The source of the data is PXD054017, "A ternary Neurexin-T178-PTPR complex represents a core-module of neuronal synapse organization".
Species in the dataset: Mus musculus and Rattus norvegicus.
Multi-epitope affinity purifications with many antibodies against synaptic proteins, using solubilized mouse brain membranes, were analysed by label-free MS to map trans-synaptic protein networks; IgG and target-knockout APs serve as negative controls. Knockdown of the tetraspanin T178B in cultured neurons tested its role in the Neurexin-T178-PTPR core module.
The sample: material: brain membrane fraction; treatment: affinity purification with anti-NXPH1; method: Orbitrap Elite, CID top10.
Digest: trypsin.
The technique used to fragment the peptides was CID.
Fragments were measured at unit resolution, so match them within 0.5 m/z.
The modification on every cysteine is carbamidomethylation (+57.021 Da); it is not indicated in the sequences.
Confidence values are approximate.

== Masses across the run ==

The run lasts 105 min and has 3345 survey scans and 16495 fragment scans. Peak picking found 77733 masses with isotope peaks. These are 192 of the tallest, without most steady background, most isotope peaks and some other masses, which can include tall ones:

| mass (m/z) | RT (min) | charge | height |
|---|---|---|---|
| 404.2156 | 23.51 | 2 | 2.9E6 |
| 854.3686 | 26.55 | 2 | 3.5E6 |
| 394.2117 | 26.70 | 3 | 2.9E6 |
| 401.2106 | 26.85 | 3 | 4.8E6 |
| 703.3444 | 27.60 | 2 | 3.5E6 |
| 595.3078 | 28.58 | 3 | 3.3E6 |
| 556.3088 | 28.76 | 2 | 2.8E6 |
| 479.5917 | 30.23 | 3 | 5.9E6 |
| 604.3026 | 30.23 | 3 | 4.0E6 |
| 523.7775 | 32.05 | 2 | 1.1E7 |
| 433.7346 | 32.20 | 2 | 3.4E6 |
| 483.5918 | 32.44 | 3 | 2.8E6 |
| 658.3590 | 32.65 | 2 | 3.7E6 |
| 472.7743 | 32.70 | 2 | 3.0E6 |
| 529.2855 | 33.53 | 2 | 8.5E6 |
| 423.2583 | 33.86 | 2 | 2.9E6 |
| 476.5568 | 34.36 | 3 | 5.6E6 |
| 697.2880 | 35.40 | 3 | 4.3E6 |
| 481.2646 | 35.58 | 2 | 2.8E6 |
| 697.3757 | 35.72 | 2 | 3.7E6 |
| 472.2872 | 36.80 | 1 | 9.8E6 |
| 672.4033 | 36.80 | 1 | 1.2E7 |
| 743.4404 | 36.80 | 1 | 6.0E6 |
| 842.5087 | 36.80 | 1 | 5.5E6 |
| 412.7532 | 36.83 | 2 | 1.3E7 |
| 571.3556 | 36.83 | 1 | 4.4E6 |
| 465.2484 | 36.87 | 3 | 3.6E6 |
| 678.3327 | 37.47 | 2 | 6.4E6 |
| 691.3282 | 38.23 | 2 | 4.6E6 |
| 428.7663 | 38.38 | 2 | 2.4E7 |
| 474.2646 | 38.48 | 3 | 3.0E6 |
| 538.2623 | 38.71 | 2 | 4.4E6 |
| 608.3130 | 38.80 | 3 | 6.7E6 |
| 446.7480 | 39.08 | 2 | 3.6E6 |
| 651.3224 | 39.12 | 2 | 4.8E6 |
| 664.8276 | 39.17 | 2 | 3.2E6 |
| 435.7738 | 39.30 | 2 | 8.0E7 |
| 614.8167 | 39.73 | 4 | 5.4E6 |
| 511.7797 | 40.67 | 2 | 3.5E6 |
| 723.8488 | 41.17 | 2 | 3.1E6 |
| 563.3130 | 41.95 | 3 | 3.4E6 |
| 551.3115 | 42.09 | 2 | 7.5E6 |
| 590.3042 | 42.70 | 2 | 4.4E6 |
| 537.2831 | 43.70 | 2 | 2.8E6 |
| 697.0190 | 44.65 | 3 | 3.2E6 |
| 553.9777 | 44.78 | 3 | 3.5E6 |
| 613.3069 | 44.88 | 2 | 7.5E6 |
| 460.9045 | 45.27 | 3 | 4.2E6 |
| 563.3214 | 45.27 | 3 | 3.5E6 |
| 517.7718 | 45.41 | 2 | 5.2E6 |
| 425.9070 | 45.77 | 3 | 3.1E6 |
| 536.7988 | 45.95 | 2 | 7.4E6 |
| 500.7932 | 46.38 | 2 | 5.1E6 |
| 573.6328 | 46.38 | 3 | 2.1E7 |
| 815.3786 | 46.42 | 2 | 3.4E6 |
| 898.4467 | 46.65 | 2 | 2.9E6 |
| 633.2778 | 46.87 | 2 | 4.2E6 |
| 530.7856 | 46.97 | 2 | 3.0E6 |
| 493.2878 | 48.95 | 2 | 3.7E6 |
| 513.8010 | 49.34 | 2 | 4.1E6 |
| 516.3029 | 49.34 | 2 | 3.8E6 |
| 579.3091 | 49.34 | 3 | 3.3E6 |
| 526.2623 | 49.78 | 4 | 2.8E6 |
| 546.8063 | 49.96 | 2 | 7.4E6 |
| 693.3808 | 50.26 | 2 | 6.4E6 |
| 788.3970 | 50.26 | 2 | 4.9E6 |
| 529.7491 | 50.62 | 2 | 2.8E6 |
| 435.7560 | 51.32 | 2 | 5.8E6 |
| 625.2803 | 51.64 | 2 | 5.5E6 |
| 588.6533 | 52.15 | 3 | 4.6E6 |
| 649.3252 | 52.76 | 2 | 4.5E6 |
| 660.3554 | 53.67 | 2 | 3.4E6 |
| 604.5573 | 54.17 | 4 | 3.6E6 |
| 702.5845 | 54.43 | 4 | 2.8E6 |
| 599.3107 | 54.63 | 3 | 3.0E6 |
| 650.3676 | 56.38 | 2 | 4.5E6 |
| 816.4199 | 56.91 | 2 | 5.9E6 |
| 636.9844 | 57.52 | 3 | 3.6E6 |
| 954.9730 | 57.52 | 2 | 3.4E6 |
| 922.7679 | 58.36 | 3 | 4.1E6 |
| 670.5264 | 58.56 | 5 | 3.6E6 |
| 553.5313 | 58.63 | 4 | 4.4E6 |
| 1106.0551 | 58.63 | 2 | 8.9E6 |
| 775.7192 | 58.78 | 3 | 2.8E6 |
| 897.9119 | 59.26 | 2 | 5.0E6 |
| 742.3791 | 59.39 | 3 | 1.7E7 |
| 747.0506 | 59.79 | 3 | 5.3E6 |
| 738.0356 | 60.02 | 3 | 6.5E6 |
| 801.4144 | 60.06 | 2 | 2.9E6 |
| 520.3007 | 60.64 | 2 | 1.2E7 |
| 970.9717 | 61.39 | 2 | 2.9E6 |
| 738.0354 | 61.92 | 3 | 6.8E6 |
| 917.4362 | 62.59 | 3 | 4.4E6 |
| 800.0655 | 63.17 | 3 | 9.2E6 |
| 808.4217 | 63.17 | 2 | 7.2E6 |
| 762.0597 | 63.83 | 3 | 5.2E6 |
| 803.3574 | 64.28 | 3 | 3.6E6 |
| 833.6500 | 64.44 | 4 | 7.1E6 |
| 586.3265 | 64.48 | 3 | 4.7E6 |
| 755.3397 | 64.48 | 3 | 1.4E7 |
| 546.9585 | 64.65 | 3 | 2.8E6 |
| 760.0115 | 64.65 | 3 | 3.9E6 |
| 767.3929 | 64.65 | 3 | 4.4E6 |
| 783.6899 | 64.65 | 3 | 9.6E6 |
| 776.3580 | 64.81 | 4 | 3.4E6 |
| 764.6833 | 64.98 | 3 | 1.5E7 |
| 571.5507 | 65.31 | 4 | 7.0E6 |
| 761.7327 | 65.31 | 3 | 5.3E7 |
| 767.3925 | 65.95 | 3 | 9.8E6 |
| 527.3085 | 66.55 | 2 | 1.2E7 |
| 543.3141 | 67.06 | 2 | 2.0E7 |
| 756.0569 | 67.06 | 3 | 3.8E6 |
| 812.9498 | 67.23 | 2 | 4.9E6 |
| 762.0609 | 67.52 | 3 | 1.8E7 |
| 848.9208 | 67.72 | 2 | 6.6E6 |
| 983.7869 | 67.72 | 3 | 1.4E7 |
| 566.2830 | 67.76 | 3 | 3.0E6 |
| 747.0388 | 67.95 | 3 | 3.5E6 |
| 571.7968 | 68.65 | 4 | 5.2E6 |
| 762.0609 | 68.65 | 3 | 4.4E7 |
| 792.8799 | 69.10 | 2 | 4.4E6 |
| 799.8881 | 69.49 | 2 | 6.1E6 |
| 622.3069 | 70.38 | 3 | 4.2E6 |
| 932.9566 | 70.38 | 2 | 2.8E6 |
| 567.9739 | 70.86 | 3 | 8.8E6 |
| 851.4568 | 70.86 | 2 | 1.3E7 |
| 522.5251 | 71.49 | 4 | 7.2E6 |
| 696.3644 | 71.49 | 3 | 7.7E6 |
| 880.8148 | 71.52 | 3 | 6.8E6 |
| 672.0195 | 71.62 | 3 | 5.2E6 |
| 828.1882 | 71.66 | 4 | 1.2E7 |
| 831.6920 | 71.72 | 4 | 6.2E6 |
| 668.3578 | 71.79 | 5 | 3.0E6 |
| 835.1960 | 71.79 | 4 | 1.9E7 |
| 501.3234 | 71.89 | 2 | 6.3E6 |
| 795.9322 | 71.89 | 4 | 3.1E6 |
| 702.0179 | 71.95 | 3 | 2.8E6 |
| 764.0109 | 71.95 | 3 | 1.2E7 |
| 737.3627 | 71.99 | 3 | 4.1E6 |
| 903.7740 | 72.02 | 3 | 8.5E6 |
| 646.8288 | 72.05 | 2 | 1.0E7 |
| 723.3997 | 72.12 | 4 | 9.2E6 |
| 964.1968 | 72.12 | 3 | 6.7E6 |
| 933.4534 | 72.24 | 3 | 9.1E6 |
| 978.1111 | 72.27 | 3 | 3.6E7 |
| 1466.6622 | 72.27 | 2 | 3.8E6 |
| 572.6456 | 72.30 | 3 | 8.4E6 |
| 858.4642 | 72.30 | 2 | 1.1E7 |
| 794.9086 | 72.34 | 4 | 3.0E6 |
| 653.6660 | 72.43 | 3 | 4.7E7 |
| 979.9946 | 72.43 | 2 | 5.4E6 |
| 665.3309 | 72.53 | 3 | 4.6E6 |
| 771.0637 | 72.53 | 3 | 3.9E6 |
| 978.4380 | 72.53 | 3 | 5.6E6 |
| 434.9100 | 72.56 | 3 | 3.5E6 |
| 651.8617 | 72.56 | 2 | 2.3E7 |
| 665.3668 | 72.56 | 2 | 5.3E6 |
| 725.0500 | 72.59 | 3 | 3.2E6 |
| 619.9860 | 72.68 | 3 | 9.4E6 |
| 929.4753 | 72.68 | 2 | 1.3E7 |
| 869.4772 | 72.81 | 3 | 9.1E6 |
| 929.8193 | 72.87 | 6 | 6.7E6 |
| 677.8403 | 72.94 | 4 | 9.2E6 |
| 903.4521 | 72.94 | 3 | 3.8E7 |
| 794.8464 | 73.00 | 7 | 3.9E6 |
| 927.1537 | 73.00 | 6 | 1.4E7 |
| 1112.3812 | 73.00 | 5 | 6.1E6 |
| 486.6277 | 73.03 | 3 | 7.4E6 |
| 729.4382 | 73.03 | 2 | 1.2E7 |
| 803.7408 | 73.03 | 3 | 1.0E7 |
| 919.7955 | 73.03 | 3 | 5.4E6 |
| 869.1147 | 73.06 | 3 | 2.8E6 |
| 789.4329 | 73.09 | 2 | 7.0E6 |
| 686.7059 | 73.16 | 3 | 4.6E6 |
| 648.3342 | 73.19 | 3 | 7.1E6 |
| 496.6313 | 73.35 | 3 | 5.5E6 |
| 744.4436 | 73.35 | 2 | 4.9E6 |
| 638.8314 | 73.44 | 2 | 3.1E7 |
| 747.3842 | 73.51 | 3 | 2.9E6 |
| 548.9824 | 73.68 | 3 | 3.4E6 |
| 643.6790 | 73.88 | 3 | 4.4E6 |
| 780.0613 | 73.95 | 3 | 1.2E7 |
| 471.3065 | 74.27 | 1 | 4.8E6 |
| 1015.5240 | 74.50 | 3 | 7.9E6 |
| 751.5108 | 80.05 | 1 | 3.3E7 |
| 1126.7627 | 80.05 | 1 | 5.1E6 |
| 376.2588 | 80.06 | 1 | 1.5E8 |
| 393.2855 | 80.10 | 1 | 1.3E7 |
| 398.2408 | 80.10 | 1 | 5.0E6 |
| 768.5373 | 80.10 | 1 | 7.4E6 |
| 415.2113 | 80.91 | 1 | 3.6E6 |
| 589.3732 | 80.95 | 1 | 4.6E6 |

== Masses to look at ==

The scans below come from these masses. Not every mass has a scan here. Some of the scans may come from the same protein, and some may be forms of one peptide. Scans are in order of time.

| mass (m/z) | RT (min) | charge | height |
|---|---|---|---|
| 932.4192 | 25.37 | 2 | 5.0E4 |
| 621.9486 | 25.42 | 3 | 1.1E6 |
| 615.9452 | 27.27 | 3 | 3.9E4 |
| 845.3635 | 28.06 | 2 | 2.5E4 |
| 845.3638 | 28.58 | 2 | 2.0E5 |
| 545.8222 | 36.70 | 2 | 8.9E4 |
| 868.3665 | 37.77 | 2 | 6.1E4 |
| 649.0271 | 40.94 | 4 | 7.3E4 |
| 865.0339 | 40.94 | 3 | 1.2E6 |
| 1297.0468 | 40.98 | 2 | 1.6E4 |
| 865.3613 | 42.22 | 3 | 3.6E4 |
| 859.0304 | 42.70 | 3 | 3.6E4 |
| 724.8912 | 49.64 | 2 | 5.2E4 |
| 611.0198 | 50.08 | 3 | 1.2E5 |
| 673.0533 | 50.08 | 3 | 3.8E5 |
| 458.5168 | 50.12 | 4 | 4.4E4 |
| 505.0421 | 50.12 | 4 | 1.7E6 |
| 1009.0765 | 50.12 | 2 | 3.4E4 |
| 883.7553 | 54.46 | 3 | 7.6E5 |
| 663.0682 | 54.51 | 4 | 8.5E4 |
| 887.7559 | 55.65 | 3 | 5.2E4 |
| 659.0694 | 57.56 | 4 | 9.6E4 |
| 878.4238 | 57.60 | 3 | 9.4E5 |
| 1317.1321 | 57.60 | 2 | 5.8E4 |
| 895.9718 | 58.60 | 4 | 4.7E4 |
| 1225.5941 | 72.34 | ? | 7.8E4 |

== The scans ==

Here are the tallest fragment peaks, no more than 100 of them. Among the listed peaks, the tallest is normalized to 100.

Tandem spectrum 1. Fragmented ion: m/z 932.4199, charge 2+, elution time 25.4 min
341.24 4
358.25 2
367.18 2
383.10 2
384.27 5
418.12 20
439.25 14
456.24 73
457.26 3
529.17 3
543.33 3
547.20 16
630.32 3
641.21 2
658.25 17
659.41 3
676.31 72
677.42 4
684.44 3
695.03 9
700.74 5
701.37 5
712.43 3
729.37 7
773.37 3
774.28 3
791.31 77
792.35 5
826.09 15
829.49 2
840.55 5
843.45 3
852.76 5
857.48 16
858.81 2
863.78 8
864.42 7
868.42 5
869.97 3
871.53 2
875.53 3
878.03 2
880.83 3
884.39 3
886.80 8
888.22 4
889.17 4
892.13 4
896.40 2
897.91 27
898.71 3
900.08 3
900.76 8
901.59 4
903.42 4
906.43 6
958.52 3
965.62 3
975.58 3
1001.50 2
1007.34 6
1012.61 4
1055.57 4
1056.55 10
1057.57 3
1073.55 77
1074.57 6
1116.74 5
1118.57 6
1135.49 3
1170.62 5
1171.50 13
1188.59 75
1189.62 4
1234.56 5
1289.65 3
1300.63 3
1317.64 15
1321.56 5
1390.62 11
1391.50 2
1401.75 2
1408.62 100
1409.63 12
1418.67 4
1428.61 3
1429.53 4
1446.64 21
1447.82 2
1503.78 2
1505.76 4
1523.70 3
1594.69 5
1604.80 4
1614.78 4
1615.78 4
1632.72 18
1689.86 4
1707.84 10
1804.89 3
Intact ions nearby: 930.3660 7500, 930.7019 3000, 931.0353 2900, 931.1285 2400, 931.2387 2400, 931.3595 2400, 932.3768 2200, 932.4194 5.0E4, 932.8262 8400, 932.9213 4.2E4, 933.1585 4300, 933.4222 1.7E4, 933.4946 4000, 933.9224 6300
Matched peaks: 418.12 (y4), 547.20 (y5), 676.31 (y6), 791.31 (y7), 906.43 (y8), 1007.34 (y9), 1135.49 (y10), 1234.56 (y11), 1321.56 (y12), 1408.62 (y13), 1523.70 (y14), 1594.69 (y15), 1707.84 (y16), 341.24 (b3), 456.24 (b4), 543.33 (b5), 630.32 (b6), 729.37 (b7), 857.48 (b8), 958.52 (b9), 1073.55 (b10), 1188.59 (b11), 1317.64 (b12), 1446.64 (b13), 1503.78 (b14), 1632.72 (b15), 658.25 (y6-H2O), 773.37 (y7-H2O), 774.28 (y7-NH3), 1390.62 (y13-H2O), 439.25 (b4-NH3), 712.43 (b7-NH3), 1055.57 (b10-H2O), 1056.55 (b10-NH3), 1170.62 (b11-H2O), 1171.50 (b11-NH3), 1300.63 (b12-NH3), 1428.61 (b13-H2O), 1429.53 (b13-NH3), 1614.78 (b15-H2O), 701.37 (a7), 829.49 (a8), 1289.65 (a12), 1418.67 (a13), 457.26 (b4 isotope), 659.41 (y6-H2O isotope), 677.42 (y6 isotope), 792.35 (y7 isotope), 1057.57 (b10-NH3 isotope), 1074.57 (b10 isotope), 1189.62 (b11 isotope), 1409.63 (y13 isotope), 1447.82 (b13 isotope)
Interpretation: RIADSSVQTDDEEGEGR
Probability: 99%
Protein: Protein bassoon (Bsn, O88737)

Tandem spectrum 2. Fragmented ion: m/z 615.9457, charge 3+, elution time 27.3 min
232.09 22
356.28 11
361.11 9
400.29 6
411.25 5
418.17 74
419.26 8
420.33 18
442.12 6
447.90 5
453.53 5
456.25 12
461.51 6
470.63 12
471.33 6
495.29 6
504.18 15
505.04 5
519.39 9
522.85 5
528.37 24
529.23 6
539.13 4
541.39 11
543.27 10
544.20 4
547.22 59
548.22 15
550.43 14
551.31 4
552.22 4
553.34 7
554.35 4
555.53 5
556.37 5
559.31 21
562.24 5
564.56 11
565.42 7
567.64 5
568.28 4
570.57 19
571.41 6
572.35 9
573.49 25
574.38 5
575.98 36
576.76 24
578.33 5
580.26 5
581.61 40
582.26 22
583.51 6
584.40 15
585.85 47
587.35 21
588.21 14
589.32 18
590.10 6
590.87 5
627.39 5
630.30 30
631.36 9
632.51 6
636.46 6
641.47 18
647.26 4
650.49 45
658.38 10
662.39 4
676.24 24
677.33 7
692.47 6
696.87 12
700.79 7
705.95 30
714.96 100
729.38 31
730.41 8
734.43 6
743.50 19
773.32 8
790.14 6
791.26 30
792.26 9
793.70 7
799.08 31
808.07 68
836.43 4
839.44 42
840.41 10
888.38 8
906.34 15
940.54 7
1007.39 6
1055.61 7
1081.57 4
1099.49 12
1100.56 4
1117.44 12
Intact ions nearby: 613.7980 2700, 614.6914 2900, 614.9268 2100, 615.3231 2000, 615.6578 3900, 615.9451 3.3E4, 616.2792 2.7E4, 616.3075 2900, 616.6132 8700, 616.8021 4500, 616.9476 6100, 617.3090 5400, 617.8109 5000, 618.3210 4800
Matched peaks: nothing assigned
Interpretation: not identified

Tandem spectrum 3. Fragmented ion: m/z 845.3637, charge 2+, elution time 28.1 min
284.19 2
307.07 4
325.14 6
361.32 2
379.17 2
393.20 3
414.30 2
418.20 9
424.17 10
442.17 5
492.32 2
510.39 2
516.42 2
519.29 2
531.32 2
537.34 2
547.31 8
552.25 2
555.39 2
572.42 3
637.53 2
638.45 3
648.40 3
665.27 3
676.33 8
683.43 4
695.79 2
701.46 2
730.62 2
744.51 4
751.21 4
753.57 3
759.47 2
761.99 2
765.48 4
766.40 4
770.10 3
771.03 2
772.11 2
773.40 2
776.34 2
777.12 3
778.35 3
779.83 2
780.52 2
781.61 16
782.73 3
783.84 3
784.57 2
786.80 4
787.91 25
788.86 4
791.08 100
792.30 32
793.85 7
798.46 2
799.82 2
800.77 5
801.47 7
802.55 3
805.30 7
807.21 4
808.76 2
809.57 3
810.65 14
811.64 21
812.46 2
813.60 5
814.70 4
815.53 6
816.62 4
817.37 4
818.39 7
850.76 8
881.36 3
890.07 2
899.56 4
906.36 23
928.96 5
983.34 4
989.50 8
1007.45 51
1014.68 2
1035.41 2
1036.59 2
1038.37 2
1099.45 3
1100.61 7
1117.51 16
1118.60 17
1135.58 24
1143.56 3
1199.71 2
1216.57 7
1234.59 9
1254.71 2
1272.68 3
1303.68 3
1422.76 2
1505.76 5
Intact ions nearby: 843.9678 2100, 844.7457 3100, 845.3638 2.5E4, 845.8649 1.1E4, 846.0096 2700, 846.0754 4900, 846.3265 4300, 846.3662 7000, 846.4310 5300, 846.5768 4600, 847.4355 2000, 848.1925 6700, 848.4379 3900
Against scan 1, the neutral mass is about 174.11 Da lighter. Recurring here: scan 1's y4, y5, y6, y8, y9, y10 and y11. Moved by the same mass: that scan's b8 to 683.43 (b7 here), b9 to 784.57 (b8 here), b10 to 899.56 (b9 here), b12 to 1143.56 (b11 here), b13 to 1272.68 (b12 here).
Matched peaks: 418.20 (y4), 547.31 (y5), 676.33 (y6), 906.36 (y8), 1007.45 (y9), 1135.58 (y10), 1234.59 (y11), 1303.68 (y12), 695.79 (y13++), 1505.76 (y14), 683.43 (b7), 784.57 (b8), 899.56 (b9), 1143.56 (b11), 1272.68 (b12), 773.40 (y7-H2O), 989.50 (y9-H2O), 1117.51 (y10-H2O), 1216.57 (y11-H2O), 537.34 (b6-H2O), 766.40 (b8-H2O), 881.36 (b9-H2O)
Interpretation: IADSS(-h2o)VQTDDEEGEGR
Probability: 50%
Alternatives: IADS(-h2o)SVQTDDEEGEGR [20%]; IADSSVQT(-h2o)DDEEGEGR [10%]
Protein: Protein bassoon (Bsn, O88737)

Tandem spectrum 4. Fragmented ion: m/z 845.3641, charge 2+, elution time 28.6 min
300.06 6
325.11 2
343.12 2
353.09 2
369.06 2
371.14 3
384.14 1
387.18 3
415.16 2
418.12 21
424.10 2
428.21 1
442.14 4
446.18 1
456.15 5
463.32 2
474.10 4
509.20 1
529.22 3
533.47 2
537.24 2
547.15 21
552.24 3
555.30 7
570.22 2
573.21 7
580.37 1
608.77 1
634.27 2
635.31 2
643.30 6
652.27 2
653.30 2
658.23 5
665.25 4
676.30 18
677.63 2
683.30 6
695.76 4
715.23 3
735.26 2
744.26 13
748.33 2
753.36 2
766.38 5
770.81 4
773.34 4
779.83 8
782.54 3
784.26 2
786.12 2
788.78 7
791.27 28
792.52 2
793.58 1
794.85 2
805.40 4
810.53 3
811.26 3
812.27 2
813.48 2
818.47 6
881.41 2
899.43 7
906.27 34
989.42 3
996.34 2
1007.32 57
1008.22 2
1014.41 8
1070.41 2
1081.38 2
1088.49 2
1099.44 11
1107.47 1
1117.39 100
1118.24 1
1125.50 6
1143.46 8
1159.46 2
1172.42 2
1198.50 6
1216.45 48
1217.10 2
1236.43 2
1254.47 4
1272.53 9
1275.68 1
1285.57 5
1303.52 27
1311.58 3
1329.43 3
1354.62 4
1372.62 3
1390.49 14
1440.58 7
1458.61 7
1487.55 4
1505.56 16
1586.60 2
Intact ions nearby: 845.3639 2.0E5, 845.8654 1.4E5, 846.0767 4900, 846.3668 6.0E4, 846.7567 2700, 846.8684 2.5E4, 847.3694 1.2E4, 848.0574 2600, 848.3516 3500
Matched peaks: 418.12 (y4), 547.15 (y5), 676.30 (y6), 791.27 (y7), 906.27 (y8), 989.42 (y9), 1117.39 (y10), 1216.45 (y11), 1303.52 (y12), 1390.49 (y13), 695.76 (y13++), 1505.56 (y14), 788.78 (y15++), 300.06 (b3), 387.18 (b4), 474.10 (b5), 573.21 (b6), 784.26 (b8), 899.43 (b9), 1014.41 (b10), 1143.46 (b11), 1272.53 (b12), 1329.43 (b13), 1458.61 (b14), 529.22 (y5-H2O), 658.23 (y6-H2O), 773.34 (y7-H2O), 1099.44 (y10-H2O), 1198.50 (y11-H2O), 1285.57 (y12-H2O), 1372.62 (y13-H2O), 744.26 (y14-H2O++), 779.83 (y15-H2O++), 456.15 (b5-H2O), 555.30 (b6-H2O), 683.30 (b7-H2O), 766.38 (b8-H2O), 881.41 (b9-H2O), 996.34 (b10-H2O), 1125.50 (b11-H2O), 1254.47 (b12-H2O), 1311.58 (b13-H2O), 1440.58 (b14-H2O), 1118.24 (y10 isotope)
Interpretation: IADSSVQT(-h2o)DDEEGEGR
Probability: 25%
Protein: Protein bassoon (Bsn, O88737), if the peptide is right

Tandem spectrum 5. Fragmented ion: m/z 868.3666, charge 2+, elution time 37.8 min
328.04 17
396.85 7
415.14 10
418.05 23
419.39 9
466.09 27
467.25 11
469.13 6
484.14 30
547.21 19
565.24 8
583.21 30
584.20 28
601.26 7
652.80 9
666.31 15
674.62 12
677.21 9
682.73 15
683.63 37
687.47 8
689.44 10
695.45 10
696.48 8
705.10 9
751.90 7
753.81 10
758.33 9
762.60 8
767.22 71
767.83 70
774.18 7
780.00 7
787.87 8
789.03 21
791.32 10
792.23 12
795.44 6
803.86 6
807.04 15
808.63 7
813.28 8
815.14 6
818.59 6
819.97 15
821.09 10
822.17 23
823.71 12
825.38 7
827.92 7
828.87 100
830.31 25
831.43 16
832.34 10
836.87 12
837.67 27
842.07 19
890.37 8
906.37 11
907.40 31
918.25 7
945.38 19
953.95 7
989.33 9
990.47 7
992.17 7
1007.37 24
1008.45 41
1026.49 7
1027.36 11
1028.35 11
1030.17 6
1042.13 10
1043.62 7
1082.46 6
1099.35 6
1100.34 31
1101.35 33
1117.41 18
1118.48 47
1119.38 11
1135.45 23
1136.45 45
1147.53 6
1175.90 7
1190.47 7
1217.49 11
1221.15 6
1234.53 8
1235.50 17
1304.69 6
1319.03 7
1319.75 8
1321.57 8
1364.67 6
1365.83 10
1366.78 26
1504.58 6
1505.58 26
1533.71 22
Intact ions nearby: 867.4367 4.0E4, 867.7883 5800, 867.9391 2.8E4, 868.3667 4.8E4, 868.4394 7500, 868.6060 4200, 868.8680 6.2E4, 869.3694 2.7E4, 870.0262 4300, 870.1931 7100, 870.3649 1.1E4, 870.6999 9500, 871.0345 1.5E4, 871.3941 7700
Compared with scan 1, this peptide measures about 128.11 Da lighter. Recurring here: scan 1's y4, y5, y7, y8, y9, y10, y11 and y12. Shifted by that mass: scan 1's b4 to 328.04 (b3 here), b5 to 415.14 (b4 here), b7 to 601.26 (b6 here), b9 to 830.31 (b8 here), b10 to 945.38 (b9 here).
Matched peaks: 418.05 (y4), 547.21 (y5), 791.32 (y7), 906.37 (y8), 1007.37 (y9), 1135.45 (y10), 1234.53 (y11), 1321.57 (y12), 328.04 (b3), 415.14 (b4), 601.26 (b6), 830.31 (b8), 945.38 (b9), 1504.58 (b14), 774.18 (y7-NH3), 989.33 (y9-H2O), 1117.41 (y10-H2O), 1217.49 (y11-NH3), 1505.58 (y14-H2O), 484.14 (b5-H2O), 583.21 (b6-H2O), 813.28 (b8-NH3), 831.43 (b8 isotope), 990.47 (y9-H2O isotope)
Interpretation: (fo)-IADSSVQTDDEEGEGR
Probability: 85%
Protein: Protein bassoon (Bsn, O88737)

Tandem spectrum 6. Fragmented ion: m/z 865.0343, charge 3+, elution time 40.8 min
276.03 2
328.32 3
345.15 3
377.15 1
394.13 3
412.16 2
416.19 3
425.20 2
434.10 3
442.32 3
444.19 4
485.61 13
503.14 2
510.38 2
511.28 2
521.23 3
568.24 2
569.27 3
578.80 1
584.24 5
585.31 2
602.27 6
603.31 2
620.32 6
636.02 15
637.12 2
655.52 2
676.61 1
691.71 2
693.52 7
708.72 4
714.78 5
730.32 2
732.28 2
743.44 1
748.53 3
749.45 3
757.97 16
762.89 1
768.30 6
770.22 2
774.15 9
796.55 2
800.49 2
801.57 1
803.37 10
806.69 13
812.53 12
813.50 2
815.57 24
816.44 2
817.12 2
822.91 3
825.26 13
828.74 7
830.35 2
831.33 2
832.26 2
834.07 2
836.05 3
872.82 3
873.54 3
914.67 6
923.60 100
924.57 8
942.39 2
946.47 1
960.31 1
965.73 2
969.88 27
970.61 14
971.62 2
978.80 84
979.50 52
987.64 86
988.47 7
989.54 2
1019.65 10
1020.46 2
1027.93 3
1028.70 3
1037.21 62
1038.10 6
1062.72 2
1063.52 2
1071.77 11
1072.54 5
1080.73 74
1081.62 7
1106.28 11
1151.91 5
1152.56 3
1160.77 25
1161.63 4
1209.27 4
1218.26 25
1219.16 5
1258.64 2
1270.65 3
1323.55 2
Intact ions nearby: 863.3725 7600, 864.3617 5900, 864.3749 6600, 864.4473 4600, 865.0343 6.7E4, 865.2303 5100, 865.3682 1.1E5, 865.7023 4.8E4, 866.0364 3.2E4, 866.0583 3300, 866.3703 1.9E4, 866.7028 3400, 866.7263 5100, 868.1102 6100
Matched peaks: 970.61 (y7), 485.61 (y7++), 1270.65 (y10), 636.02 (y10++), 693.52 (y11++), 757.97 (y12++), 815.57 (y13++), 872.82 (y14++), 923.60 (y15++), 987.64 (y16++), 1037.21 (y17++), 1080.73 (y18++), 1160.77 (y19++), 774.15 (y19+++), 1218.26 (y20++), 434.10 (b4), 521.23 (b5), 620.32 (b6), 1323.55 (b12), 969.88 (b17++), 1071.77 (y18-H2O++), 503.14 (b5-H2O), 602.27 (b6-H2O), 803.37 (b15-H2O++), 812.53 (b15++ or y20+++), 603.31 (b6-H2O isotope), 971.62 (y7 isotope)
Interpretation: SADCSVQTDDEDNADWEQPVRR
Probability: 99%
Protein: Protein bassoon (Bsn, O88737)

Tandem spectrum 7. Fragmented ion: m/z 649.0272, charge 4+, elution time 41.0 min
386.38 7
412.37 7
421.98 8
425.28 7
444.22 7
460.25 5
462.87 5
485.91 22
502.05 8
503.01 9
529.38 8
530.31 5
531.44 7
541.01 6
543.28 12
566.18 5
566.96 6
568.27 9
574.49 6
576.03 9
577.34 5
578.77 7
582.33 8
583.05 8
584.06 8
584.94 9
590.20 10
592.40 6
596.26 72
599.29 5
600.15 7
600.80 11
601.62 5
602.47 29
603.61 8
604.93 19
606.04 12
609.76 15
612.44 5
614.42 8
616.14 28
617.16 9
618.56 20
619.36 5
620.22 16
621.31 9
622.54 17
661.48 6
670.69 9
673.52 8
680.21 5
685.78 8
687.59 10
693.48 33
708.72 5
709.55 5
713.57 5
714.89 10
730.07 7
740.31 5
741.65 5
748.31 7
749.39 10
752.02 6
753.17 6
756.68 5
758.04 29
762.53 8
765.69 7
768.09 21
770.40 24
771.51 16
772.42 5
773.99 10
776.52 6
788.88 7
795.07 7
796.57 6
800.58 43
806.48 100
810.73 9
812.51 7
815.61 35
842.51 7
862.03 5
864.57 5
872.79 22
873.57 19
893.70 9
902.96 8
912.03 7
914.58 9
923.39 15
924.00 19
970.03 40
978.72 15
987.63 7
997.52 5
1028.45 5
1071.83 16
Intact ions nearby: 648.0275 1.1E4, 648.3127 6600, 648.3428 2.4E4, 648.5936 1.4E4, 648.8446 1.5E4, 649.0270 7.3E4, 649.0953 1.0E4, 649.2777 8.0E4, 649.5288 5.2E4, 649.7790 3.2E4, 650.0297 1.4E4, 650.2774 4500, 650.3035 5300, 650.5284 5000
The same neutral mass as scan 6, at another charge and at about the same time. Shared peaks include that scan's b6, b17++, y7++, y11++, y12++, y13++, y14++ and y15++.
Matched peaks: 485.91 (y7++), 693.48 (y11++), 758.04 (y12++), 815.61 (y13++), 872.79 (y14++), 923.39 (y15++), 616.14 (y15+++), 620.22 (b6), 748.31 (b7), 604.93 (b11++), 970.03 (b17++), 806.48 (y13-H2O++ or y20-H2O+++), 621.31 (b6 isotope)
Interpretation: SADCSVQTDDEDNADWEQPVRR
Probability: 99%
Protein: Protein bassoon (Bsn, O88737)

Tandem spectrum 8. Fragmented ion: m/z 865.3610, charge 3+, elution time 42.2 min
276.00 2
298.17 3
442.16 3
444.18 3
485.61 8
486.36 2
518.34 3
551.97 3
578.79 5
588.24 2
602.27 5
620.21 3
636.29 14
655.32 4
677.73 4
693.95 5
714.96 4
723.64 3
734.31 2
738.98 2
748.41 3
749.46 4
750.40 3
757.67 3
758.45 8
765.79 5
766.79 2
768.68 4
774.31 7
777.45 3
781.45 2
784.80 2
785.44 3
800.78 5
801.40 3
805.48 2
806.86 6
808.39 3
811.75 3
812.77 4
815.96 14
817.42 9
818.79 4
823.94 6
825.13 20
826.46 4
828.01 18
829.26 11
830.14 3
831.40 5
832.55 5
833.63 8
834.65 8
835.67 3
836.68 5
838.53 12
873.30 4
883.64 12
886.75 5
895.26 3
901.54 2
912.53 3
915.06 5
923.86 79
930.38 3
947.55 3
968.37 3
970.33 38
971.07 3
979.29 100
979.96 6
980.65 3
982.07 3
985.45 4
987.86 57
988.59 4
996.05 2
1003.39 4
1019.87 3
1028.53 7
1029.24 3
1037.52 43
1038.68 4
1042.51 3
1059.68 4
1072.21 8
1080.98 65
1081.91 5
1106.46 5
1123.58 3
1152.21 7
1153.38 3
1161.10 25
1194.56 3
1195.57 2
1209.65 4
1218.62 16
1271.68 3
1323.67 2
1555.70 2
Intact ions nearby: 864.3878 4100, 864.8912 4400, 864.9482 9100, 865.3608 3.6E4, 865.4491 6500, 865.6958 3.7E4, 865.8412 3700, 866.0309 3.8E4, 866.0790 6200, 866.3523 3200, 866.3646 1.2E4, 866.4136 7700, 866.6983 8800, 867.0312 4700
Against scan 6, the neutral mass is about 0.98 Da heavier. The peaks in common include that scan's y12++, y13++, y15++, y16++, y17++, y18++, y19++ and y20++.
Matched peaks: 655.32 (y5), 1271.68 (y10), 636.29 (y10++), 693.95 (y11++), 758.45 (y12++), 815.96 (y13++), 923.86 (y15++), 987.86 (y16++), 1037.52 (y17++), 1080.98 (y18++), 1161.10 (y19++), 1218.62 (y20++), 620.21 (b6), 748.41 (b7), 602.27 (b6-H2O), 970.33 (b17++ or y7), 979.29 (y16-H2O++ or y16-NH3++)
Interpretation: SADCSVQTDDEDN(deam)ADWEQPVRR
Probability: 95%
Protein: Protein bassoon (Bsn, O88737)

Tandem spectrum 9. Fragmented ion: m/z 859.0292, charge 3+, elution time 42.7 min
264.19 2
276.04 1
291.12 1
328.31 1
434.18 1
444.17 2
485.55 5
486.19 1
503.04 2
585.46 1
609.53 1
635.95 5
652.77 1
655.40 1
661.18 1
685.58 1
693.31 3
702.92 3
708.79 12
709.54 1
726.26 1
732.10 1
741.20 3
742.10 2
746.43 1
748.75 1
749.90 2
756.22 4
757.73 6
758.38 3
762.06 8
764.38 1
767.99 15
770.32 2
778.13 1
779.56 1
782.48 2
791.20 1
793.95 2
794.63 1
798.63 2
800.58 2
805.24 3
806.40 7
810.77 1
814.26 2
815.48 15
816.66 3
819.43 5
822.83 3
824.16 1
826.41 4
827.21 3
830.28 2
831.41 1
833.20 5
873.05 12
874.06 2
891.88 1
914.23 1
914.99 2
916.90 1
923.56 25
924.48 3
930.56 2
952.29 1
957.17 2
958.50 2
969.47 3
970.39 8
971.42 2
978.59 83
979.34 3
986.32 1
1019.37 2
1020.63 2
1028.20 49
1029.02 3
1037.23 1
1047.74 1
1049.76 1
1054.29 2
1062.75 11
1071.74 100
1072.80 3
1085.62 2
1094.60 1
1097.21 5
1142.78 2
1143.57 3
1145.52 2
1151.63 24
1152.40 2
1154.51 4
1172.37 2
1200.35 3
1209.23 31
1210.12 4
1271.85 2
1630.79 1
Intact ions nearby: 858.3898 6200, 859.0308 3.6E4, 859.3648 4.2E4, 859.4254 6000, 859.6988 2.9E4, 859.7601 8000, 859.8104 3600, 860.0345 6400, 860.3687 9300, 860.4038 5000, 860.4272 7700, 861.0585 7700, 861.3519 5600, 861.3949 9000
Matched peaks: nothing assigned
Interpretation: none found

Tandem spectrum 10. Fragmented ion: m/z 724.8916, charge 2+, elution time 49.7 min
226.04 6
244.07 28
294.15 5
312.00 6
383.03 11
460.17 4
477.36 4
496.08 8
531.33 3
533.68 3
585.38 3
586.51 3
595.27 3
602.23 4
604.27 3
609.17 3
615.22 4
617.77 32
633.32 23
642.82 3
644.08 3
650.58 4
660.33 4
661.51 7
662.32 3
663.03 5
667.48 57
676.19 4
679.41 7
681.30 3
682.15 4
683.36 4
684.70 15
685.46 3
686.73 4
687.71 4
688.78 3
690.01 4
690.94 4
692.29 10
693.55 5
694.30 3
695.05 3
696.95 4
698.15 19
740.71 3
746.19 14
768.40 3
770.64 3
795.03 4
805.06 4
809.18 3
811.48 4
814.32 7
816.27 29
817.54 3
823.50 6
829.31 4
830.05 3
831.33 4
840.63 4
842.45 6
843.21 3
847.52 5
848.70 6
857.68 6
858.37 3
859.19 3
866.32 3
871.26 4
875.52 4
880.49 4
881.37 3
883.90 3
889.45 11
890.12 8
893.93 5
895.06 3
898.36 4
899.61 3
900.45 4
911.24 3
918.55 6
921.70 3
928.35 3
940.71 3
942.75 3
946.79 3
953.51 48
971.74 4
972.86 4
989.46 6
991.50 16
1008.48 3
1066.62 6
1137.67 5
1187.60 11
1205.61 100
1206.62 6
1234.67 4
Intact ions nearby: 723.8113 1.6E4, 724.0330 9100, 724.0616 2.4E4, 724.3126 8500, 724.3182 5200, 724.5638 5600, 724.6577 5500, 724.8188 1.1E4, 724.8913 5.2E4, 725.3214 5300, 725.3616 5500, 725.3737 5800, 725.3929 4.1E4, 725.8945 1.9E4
Matched peaks: 244.07 (y2), 460.17 (y4), 531.33 (y5), 602.23 (y6), 816.27 (y8), 953.51 (y9), 1066.62 (y10), 1137.67 (y11), 1234.67 (y12), 617.77 (y12++), 312.00 (b3), 383.03 (b4), 496.08 (b5), 633.32 (b6), 746.19 (b7), 847.52 (b8), 918.55 (b9), 989.46 (b10), 1205.61 (b12), 226.04 (y2-H2O), 294.15 (b3-H2O), 615.22 (b6-H2O), 829.31 (b8-H2O), 900.45 (b9-H2O), 1187.60 (b12-H2O), 1206.62 (b12 isotope)
Interpretation: (fo)-VSPAIHITAATDPK
Probability: 85%
Protein: Protein bassoon (Bsn, O88737)

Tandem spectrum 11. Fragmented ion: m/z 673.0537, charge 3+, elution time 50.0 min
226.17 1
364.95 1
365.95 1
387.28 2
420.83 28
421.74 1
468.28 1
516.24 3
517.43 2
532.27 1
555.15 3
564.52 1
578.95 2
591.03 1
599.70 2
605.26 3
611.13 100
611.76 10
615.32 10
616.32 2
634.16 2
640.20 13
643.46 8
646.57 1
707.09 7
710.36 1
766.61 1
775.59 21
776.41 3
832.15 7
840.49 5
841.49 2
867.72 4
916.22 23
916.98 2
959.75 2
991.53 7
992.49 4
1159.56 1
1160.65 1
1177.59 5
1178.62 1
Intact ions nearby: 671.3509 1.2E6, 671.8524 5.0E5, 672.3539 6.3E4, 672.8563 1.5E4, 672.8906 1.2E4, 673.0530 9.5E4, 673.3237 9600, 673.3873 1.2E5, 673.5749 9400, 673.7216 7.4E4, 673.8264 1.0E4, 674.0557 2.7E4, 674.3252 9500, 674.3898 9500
Matched peaks: 516.24 (y4), 615.32 (y5), 840.49 (y7), 420.83 (y7++), 707.09 (y13++), 775.59 (y14++), 832.15 (y15++), 867.72 (y16++), 916.22 (y17++), 611.13 (y17+++), 640.20 (y18+++), 468.28 (b5), 605.26 (b6), 1177.59 (b12), 616.32 (y5 isotope), 841.49 (y7 isotope), 1178.62 (b12 isotope)
Interpretation: VSPAIHITAATDPKVEIVR
Probability: 99%
Protein: Protein bassoon (Bsn, O88737)

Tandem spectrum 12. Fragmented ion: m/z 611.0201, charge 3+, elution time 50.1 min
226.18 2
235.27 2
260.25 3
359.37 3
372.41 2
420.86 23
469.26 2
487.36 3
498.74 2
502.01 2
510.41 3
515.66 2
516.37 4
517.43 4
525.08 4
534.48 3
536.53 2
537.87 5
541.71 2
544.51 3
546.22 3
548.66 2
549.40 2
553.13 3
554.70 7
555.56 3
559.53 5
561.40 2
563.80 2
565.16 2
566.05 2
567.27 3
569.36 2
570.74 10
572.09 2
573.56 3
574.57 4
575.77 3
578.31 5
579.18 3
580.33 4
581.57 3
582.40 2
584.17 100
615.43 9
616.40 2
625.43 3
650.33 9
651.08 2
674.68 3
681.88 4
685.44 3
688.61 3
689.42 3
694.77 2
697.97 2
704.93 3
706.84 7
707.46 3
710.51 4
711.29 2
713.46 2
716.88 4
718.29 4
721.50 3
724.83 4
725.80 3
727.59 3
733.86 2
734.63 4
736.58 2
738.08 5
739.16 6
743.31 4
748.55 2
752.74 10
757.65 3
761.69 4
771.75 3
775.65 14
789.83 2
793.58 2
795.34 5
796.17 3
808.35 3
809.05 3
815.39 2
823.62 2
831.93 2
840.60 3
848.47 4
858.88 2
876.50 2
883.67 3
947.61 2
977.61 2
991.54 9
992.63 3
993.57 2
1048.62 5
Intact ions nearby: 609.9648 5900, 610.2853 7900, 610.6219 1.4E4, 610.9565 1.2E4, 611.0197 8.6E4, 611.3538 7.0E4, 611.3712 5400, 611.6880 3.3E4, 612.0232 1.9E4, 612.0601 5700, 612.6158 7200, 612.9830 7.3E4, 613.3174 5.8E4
Relative to scan 11, the neutral mass is about 186.10 Da lighter. The two peak together, so the shorter may have broken off the longer in the ion source. The peaks in common include scan 11's y4, y5, y7 and y7++. Moved by the same mass: scan 11's b12 to 991.54 (b10 here).
Matched peaks: 516.37 (y4), 615.43 (y5), 840.60 (y7), 420.86 (y7++), 650.33 (y12++), 876.50 (b9), 991.54 (b10), 775.65 (y14++ or b8), 616.40 (y5 isotope), 992.63 (b10 isotope)
Interpretation: PAIHITAATDPKVEIVR
Probability: 99%
Protein: Protein bassoon (Bsn, O88737)

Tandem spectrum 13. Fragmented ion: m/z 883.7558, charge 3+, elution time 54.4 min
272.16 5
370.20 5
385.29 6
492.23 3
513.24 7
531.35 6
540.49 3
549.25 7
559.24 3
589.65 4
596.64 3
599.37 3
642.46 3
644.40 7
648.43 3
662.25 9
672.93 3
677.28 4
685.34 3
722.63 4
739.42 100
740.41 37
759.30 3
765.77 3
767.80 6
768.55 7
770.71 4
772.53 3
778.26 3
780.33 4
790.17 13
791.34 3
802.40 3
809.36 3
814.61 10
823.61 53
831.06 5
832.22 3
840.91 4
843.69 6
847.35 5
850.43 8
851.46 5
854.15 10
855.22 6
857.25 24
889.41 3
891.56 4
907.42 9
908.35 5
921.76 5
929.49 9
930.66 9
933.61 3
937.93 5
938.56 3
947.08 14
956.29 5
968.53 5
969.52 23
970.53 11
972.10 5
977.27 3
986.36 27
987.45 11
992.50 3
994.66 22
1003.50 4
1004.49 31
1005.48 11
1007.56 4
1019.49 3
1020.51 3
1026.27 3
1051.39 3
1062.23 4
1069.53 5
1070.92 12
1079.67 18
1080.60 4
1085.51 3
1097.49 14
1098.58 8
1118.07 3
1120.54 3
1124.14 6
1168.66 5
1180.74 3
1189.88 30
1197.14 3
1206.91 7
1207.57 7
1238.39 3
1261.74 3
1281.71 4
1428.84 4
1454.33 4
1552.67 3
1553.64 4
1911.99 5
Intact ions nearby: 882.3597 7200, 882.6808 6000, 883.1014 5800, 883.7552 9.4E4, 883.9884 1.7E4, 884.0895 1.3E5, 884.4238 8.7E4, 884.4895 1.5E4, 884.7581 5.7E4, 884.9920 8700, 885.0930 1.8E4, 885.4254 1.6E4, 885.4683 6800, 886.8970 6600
Matched peaks: 272.16 (y2), 385.29 (y3), 513.24 (y4), 739.42 (y6), 370.20 (y6++), 969.52 (y8), 1097.49 (y9), 823.61 (y14++), 930.66 (y16++), 994.66 (y17++), 1079.67 (y19++), 492.23 (b5), 662.25 (b7), 1552.67 (b15), 840.91 (b16++), 1189.88 (b22++), 850.43 (y7-H2O), 814.61 (y14-H2O++), 767.80 (b15-H2O++), 947.08 (b18-H2O++), 986.36 (b10-H2O or y17-NH3++), 1004.49 (b10 or b19++), 1070.92 (y19-NH3++ or y19-H2O++), 740.41 (y6 isotope), 970.53 (y8 isotope), 1098.58 (y9 isotope)
Interpretation: AM(ox)SSVGIQTISDCSVQTEPEQLPR
Probability: 99%
Protein: Protein bassoon (Bsn, O88737)

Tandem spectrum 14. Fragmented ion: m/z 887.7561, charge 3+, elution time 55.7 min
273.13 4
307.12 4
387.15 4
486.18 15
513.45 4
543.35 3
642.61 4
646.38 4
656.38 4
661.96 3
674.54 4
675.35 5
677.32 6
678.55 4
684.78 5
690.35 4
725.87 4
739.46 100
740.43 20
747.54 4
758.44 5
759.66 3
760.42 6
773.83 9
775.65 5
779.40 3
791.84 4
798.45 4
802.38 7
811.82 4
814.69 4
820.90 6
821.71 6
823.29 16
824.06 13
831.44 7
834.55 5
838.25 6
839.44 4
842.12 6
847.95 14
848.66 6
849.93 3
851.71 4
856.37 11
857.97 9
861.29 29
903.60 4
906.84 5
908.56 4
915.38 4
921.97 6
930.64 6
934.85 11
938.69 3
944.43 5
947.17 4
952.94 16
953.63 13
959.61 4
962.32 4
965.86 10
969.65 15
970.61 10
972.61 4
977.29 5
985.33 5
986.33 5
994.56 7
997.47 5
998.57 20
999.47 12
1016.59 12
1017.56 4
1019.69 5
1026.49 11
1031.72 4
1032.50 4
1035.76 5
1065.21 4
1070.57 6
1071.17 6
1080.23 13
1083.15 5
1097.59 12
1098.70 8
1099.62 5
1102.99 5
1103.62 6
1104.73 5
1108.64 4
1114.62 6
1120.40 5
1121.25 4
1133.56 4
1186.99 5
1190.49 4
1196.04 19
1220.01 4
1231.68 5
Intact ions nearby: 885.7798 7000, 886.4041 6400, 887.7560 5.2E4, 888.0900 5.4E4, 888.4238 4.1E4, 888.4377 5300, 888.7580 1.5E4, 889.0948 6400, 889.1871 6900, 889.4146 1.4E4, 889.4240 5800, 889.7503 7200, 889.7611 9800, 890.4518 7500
Matched peaks: 513.45 (y4), 739.46 (y6), 969.65 (y8), 1097.59 (y9), 823.29 (y14++), 994.56 (y17++), 802.38 (b8), 1016.59 (b10), 1103.62 (b11), 1196.04 (b22++), 387.15 (b4-H2O), 486.18 (b5-H2O), 656.38 (b7-H2O), 998.57 (b10-H2O), 773.83 (b15-H2O++), 952.94 (b18-H2O++), 740.43 (y6 isotope), 970.61 (y8 isotope), 999.47 (b10-H2O isotope), 1017.56 (b10 isotope), 1098.70 (y9 isotope), 1104.73 (b11 isotope)
Interpretation: (fo)-AMSSVGIQTISDCSVQTEPEQLPR
Probability: 35%
Protein: Protein bassoon (Bsn, O88737), if the peptide is right

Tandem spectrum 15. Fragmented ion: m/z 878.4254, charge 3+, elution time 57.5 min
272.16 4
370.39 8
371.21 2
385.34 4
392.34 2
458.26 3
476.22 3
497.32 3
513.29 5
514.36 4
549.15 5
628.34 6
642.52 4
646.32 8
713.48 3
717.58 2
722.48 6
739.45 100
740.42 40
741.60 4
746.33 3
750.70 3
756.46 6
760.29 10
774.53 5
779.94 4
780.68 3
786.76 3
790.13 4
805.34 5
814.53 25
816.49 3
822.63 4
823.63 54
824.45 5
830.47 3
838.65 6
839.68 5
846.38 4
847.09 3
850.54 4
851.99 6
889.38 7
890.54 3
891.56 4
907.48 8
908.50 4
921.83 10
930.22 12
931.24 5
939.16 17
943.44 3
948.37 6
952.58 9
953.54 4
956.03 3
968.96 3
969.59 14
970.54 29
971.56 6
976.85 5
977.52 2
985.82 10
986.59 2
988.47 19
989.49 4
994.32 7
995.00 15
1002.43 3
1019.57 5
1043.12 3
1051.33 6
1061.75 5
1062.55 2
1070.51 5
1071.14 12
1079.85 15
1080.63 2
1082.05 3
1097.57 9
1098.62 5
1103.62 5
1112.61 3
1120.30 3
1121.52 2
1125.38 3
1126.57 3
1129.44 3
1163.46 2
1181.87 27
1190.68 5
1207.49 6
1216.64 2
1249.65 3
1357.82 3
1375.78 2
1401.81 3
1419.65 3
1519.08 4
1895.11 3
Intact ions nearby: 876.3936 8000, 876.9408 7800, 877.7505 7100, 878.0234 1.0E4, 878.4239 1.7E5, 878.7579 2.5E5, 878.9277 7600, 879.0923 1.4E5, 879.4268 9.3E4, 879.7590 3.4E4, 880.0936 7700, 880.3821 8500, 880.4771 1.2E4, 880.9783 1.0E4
Compared with scan 13, the neutral mass is about 15.99 Da lighter. Recurring here: scan 13's y4, y6, y6++, y8, y9, y14++, y16++ and y19++. Moved by the same mass, divided by the ion's charge: that scan's b5 to 476.22, b7 to 646.32, b22++ to 1181.87.
Matched peaks: 385.34 (y3), 513.29 (y4), 739.45 (y6), 370.39 (y6++), 969.59 (y8), 1097.57 (y9), 779.94 (y13++), 823.63 (y14++), 930.22 (y16++), 1079.85 (y19++), 476.22 (b5), 646.32 (b7), 774.53 (b8), 988.47 (b10), 1190.68 (b12), 1181.87 (b22++), 850.54 (y7-H2O), 952.58 (y8-NH3), 814.53 (y14-H2O++), 458.26 (b5-H2O), 628.34 (b7-H2O), 756.46 (b8-H2O), 970.54 (b10-H2O), 1419.65 (b14-H2O), 939.16 (b18-H2O++), 760.29 (b15-H2O++ or b15-NH3++), 921.83 (y16-H2O++ or y16-NH3++), 985.82 (y17-H2O++ or y17-NH3++), 740.42 (y6 isotope), 953.54 (y8-NH3 isotope), 989.49 (b10 isotope), 1098.62 (y9 isotope)
Interpretation: AMSSVGIQTISDCSVQTEPEQLPR
Probability: 99%
Protein: Protein bassoon (Bsn, O88737)

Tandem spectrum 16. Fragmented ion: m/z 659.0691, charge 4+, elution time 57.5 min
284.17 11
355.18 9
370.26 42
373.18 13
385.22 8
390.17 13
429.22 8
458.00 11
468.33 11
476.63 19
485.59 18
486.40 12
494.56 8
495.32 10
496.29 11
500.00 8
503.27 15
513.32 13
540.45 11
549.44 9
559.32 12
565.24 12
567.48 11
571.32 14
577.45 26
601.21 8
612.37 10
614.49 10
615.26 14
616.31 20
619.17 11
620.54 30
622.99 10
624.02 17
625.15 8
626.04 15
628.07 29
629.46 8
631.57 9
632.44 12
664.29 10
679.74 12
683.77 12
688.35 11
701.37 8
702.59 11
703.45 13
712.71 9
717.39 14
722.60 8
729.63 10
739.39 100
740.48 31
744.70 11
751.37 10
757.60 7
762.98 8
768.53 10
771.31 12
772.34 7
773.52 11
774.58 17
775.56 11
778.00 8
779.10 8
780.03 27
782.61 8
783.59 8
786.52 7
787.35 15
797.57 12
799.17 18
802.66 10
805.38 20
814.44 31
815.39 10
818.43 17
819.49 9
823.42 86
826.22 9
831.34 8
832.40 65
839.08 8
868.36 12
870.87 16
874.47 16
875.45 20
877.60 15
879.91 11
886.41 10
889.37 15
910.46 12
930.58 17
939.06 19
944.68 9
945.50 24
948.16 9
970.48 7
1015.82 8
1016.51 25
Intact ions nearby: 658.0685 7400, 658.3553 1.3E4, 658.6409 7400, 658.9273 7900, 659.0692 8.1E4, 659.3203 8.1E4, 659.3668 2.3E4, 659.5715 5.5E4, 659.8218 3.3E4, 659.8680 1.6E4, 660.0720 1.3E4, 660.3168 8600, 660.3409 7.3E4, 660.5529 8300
Same neutral mass as scan 15, in a different charge state and at about the same time. The peaks in common include that scan's b8, y3, y4, y6, y6++, y13++, y14++ and y16++.
Matched peaks: 385.22 (y3), 513.32 (y4), 739.39 (y6), 370.26 (y6++), 780.03 (y13++), 823.42 (y14++), 930.58 (y16++), 774.58 (b8), 875.45 (b9), 948.16 (b18++), 814.44 (y14-H2O++), 970.48 (b10-H2O), 740.48 (y6 isotope), 775.56 (b8 isotope)
Interpretation: AMSSVGIQTISDCSVQTEPEQLPR
Probability: 99%
Protein: Protein bassoon (Bsn, O88737)

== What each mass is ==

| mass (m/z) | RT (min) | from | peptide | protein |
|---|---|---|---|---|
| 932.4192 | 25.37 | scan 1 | RIADSSVQTDDEEGEGR | Bsn |
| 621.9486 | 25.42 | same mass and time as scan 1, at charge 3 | RIADSSVQTDDEEGEGR | Bsn |
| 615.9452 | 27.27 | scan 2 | no label | - |
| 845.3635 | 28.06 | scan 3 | IADSS(-h2o)VQTDDEEGEGR (site uncertain) | Bsn |
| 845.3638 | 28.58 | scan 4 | IADSSVQT(-h2o)DDEEGEGR (only a guess) | Bsn, if the peptide is right |
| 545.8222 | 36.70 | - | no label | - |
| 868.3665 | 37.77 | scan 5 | (fo)-IADSSVQTDDEEGEGR | Bsn |
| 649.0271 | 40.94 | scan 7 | SADCSVQTDDEDNADWEQPVRR | Bsn |
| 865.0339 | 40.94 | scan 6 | SADCSVQTDDEDNADWEQPVRR | Bsn |
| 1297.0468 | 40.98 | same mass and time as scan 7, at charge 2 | SADCSVQTDDEDNADWEQPVRR | Bsn |
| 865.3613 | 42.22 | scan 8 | SADCSVQTDDEDN(deam)ADWEQPVRR | Bsn |
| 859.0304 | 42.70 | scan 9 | no label | - |
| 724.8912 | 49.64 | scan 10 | (fo)-VSPAIHITAATDPK | Bsn |
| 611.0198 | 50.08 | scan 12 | PAIHITAATDPKVEIVR | Bsn |
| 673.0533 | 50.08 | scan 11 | VSPAIHITAATDPKVEIVR | Bsn |
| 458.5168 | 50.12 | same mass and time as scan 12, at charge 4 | PAIHITAATDPKVEIVR | Bsn |
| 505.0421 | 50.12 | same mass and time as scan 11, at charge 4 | VSPAIHITAATDPKVEIVR | Bsn |
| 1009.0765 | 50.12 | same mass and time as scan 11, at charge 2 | VSPAIHITAATDPKVEIVR | Bsn |
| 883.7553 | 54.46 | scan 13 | AM(ox)SSVGIQTISDCSVQTEPEQLPR | Bsn |
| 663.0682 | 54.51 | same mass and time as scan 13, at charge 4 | AM(ox)SSVGIQTISDCSVQTEPEQLPR | Bsn |
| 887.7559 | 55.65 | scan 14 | (fo)-AMSSVGIQTISDCSVQTEPEQLPR (only a guess) | Bsn, if the peptide is right |
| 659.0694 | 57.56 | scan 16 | AMSSVGIQTISDCSVQTEPEQLPR | Bsn |
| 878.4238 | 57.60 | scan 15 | AMSSVGIQTISDCSVQTEPEQLPR | Bsn |
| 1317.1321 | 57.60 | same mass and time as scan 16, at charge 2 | AMSSVGIQTISDCSVQTEPEQLPR | Bsn |
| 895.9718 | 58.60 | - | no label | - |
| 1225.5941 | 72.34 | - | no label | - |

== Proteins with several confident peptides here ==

- Scans 1, 3, 5, 6, 7, 8, 10, 11, 12, 13, 15 and 16: 7 peptides of Protein bassoon (Bsn, O88737). These scans cover residues 2587-2603, 2615-2636 and 2669-2711 of its 3942 residues. Scans 4 and 14 may belong here too.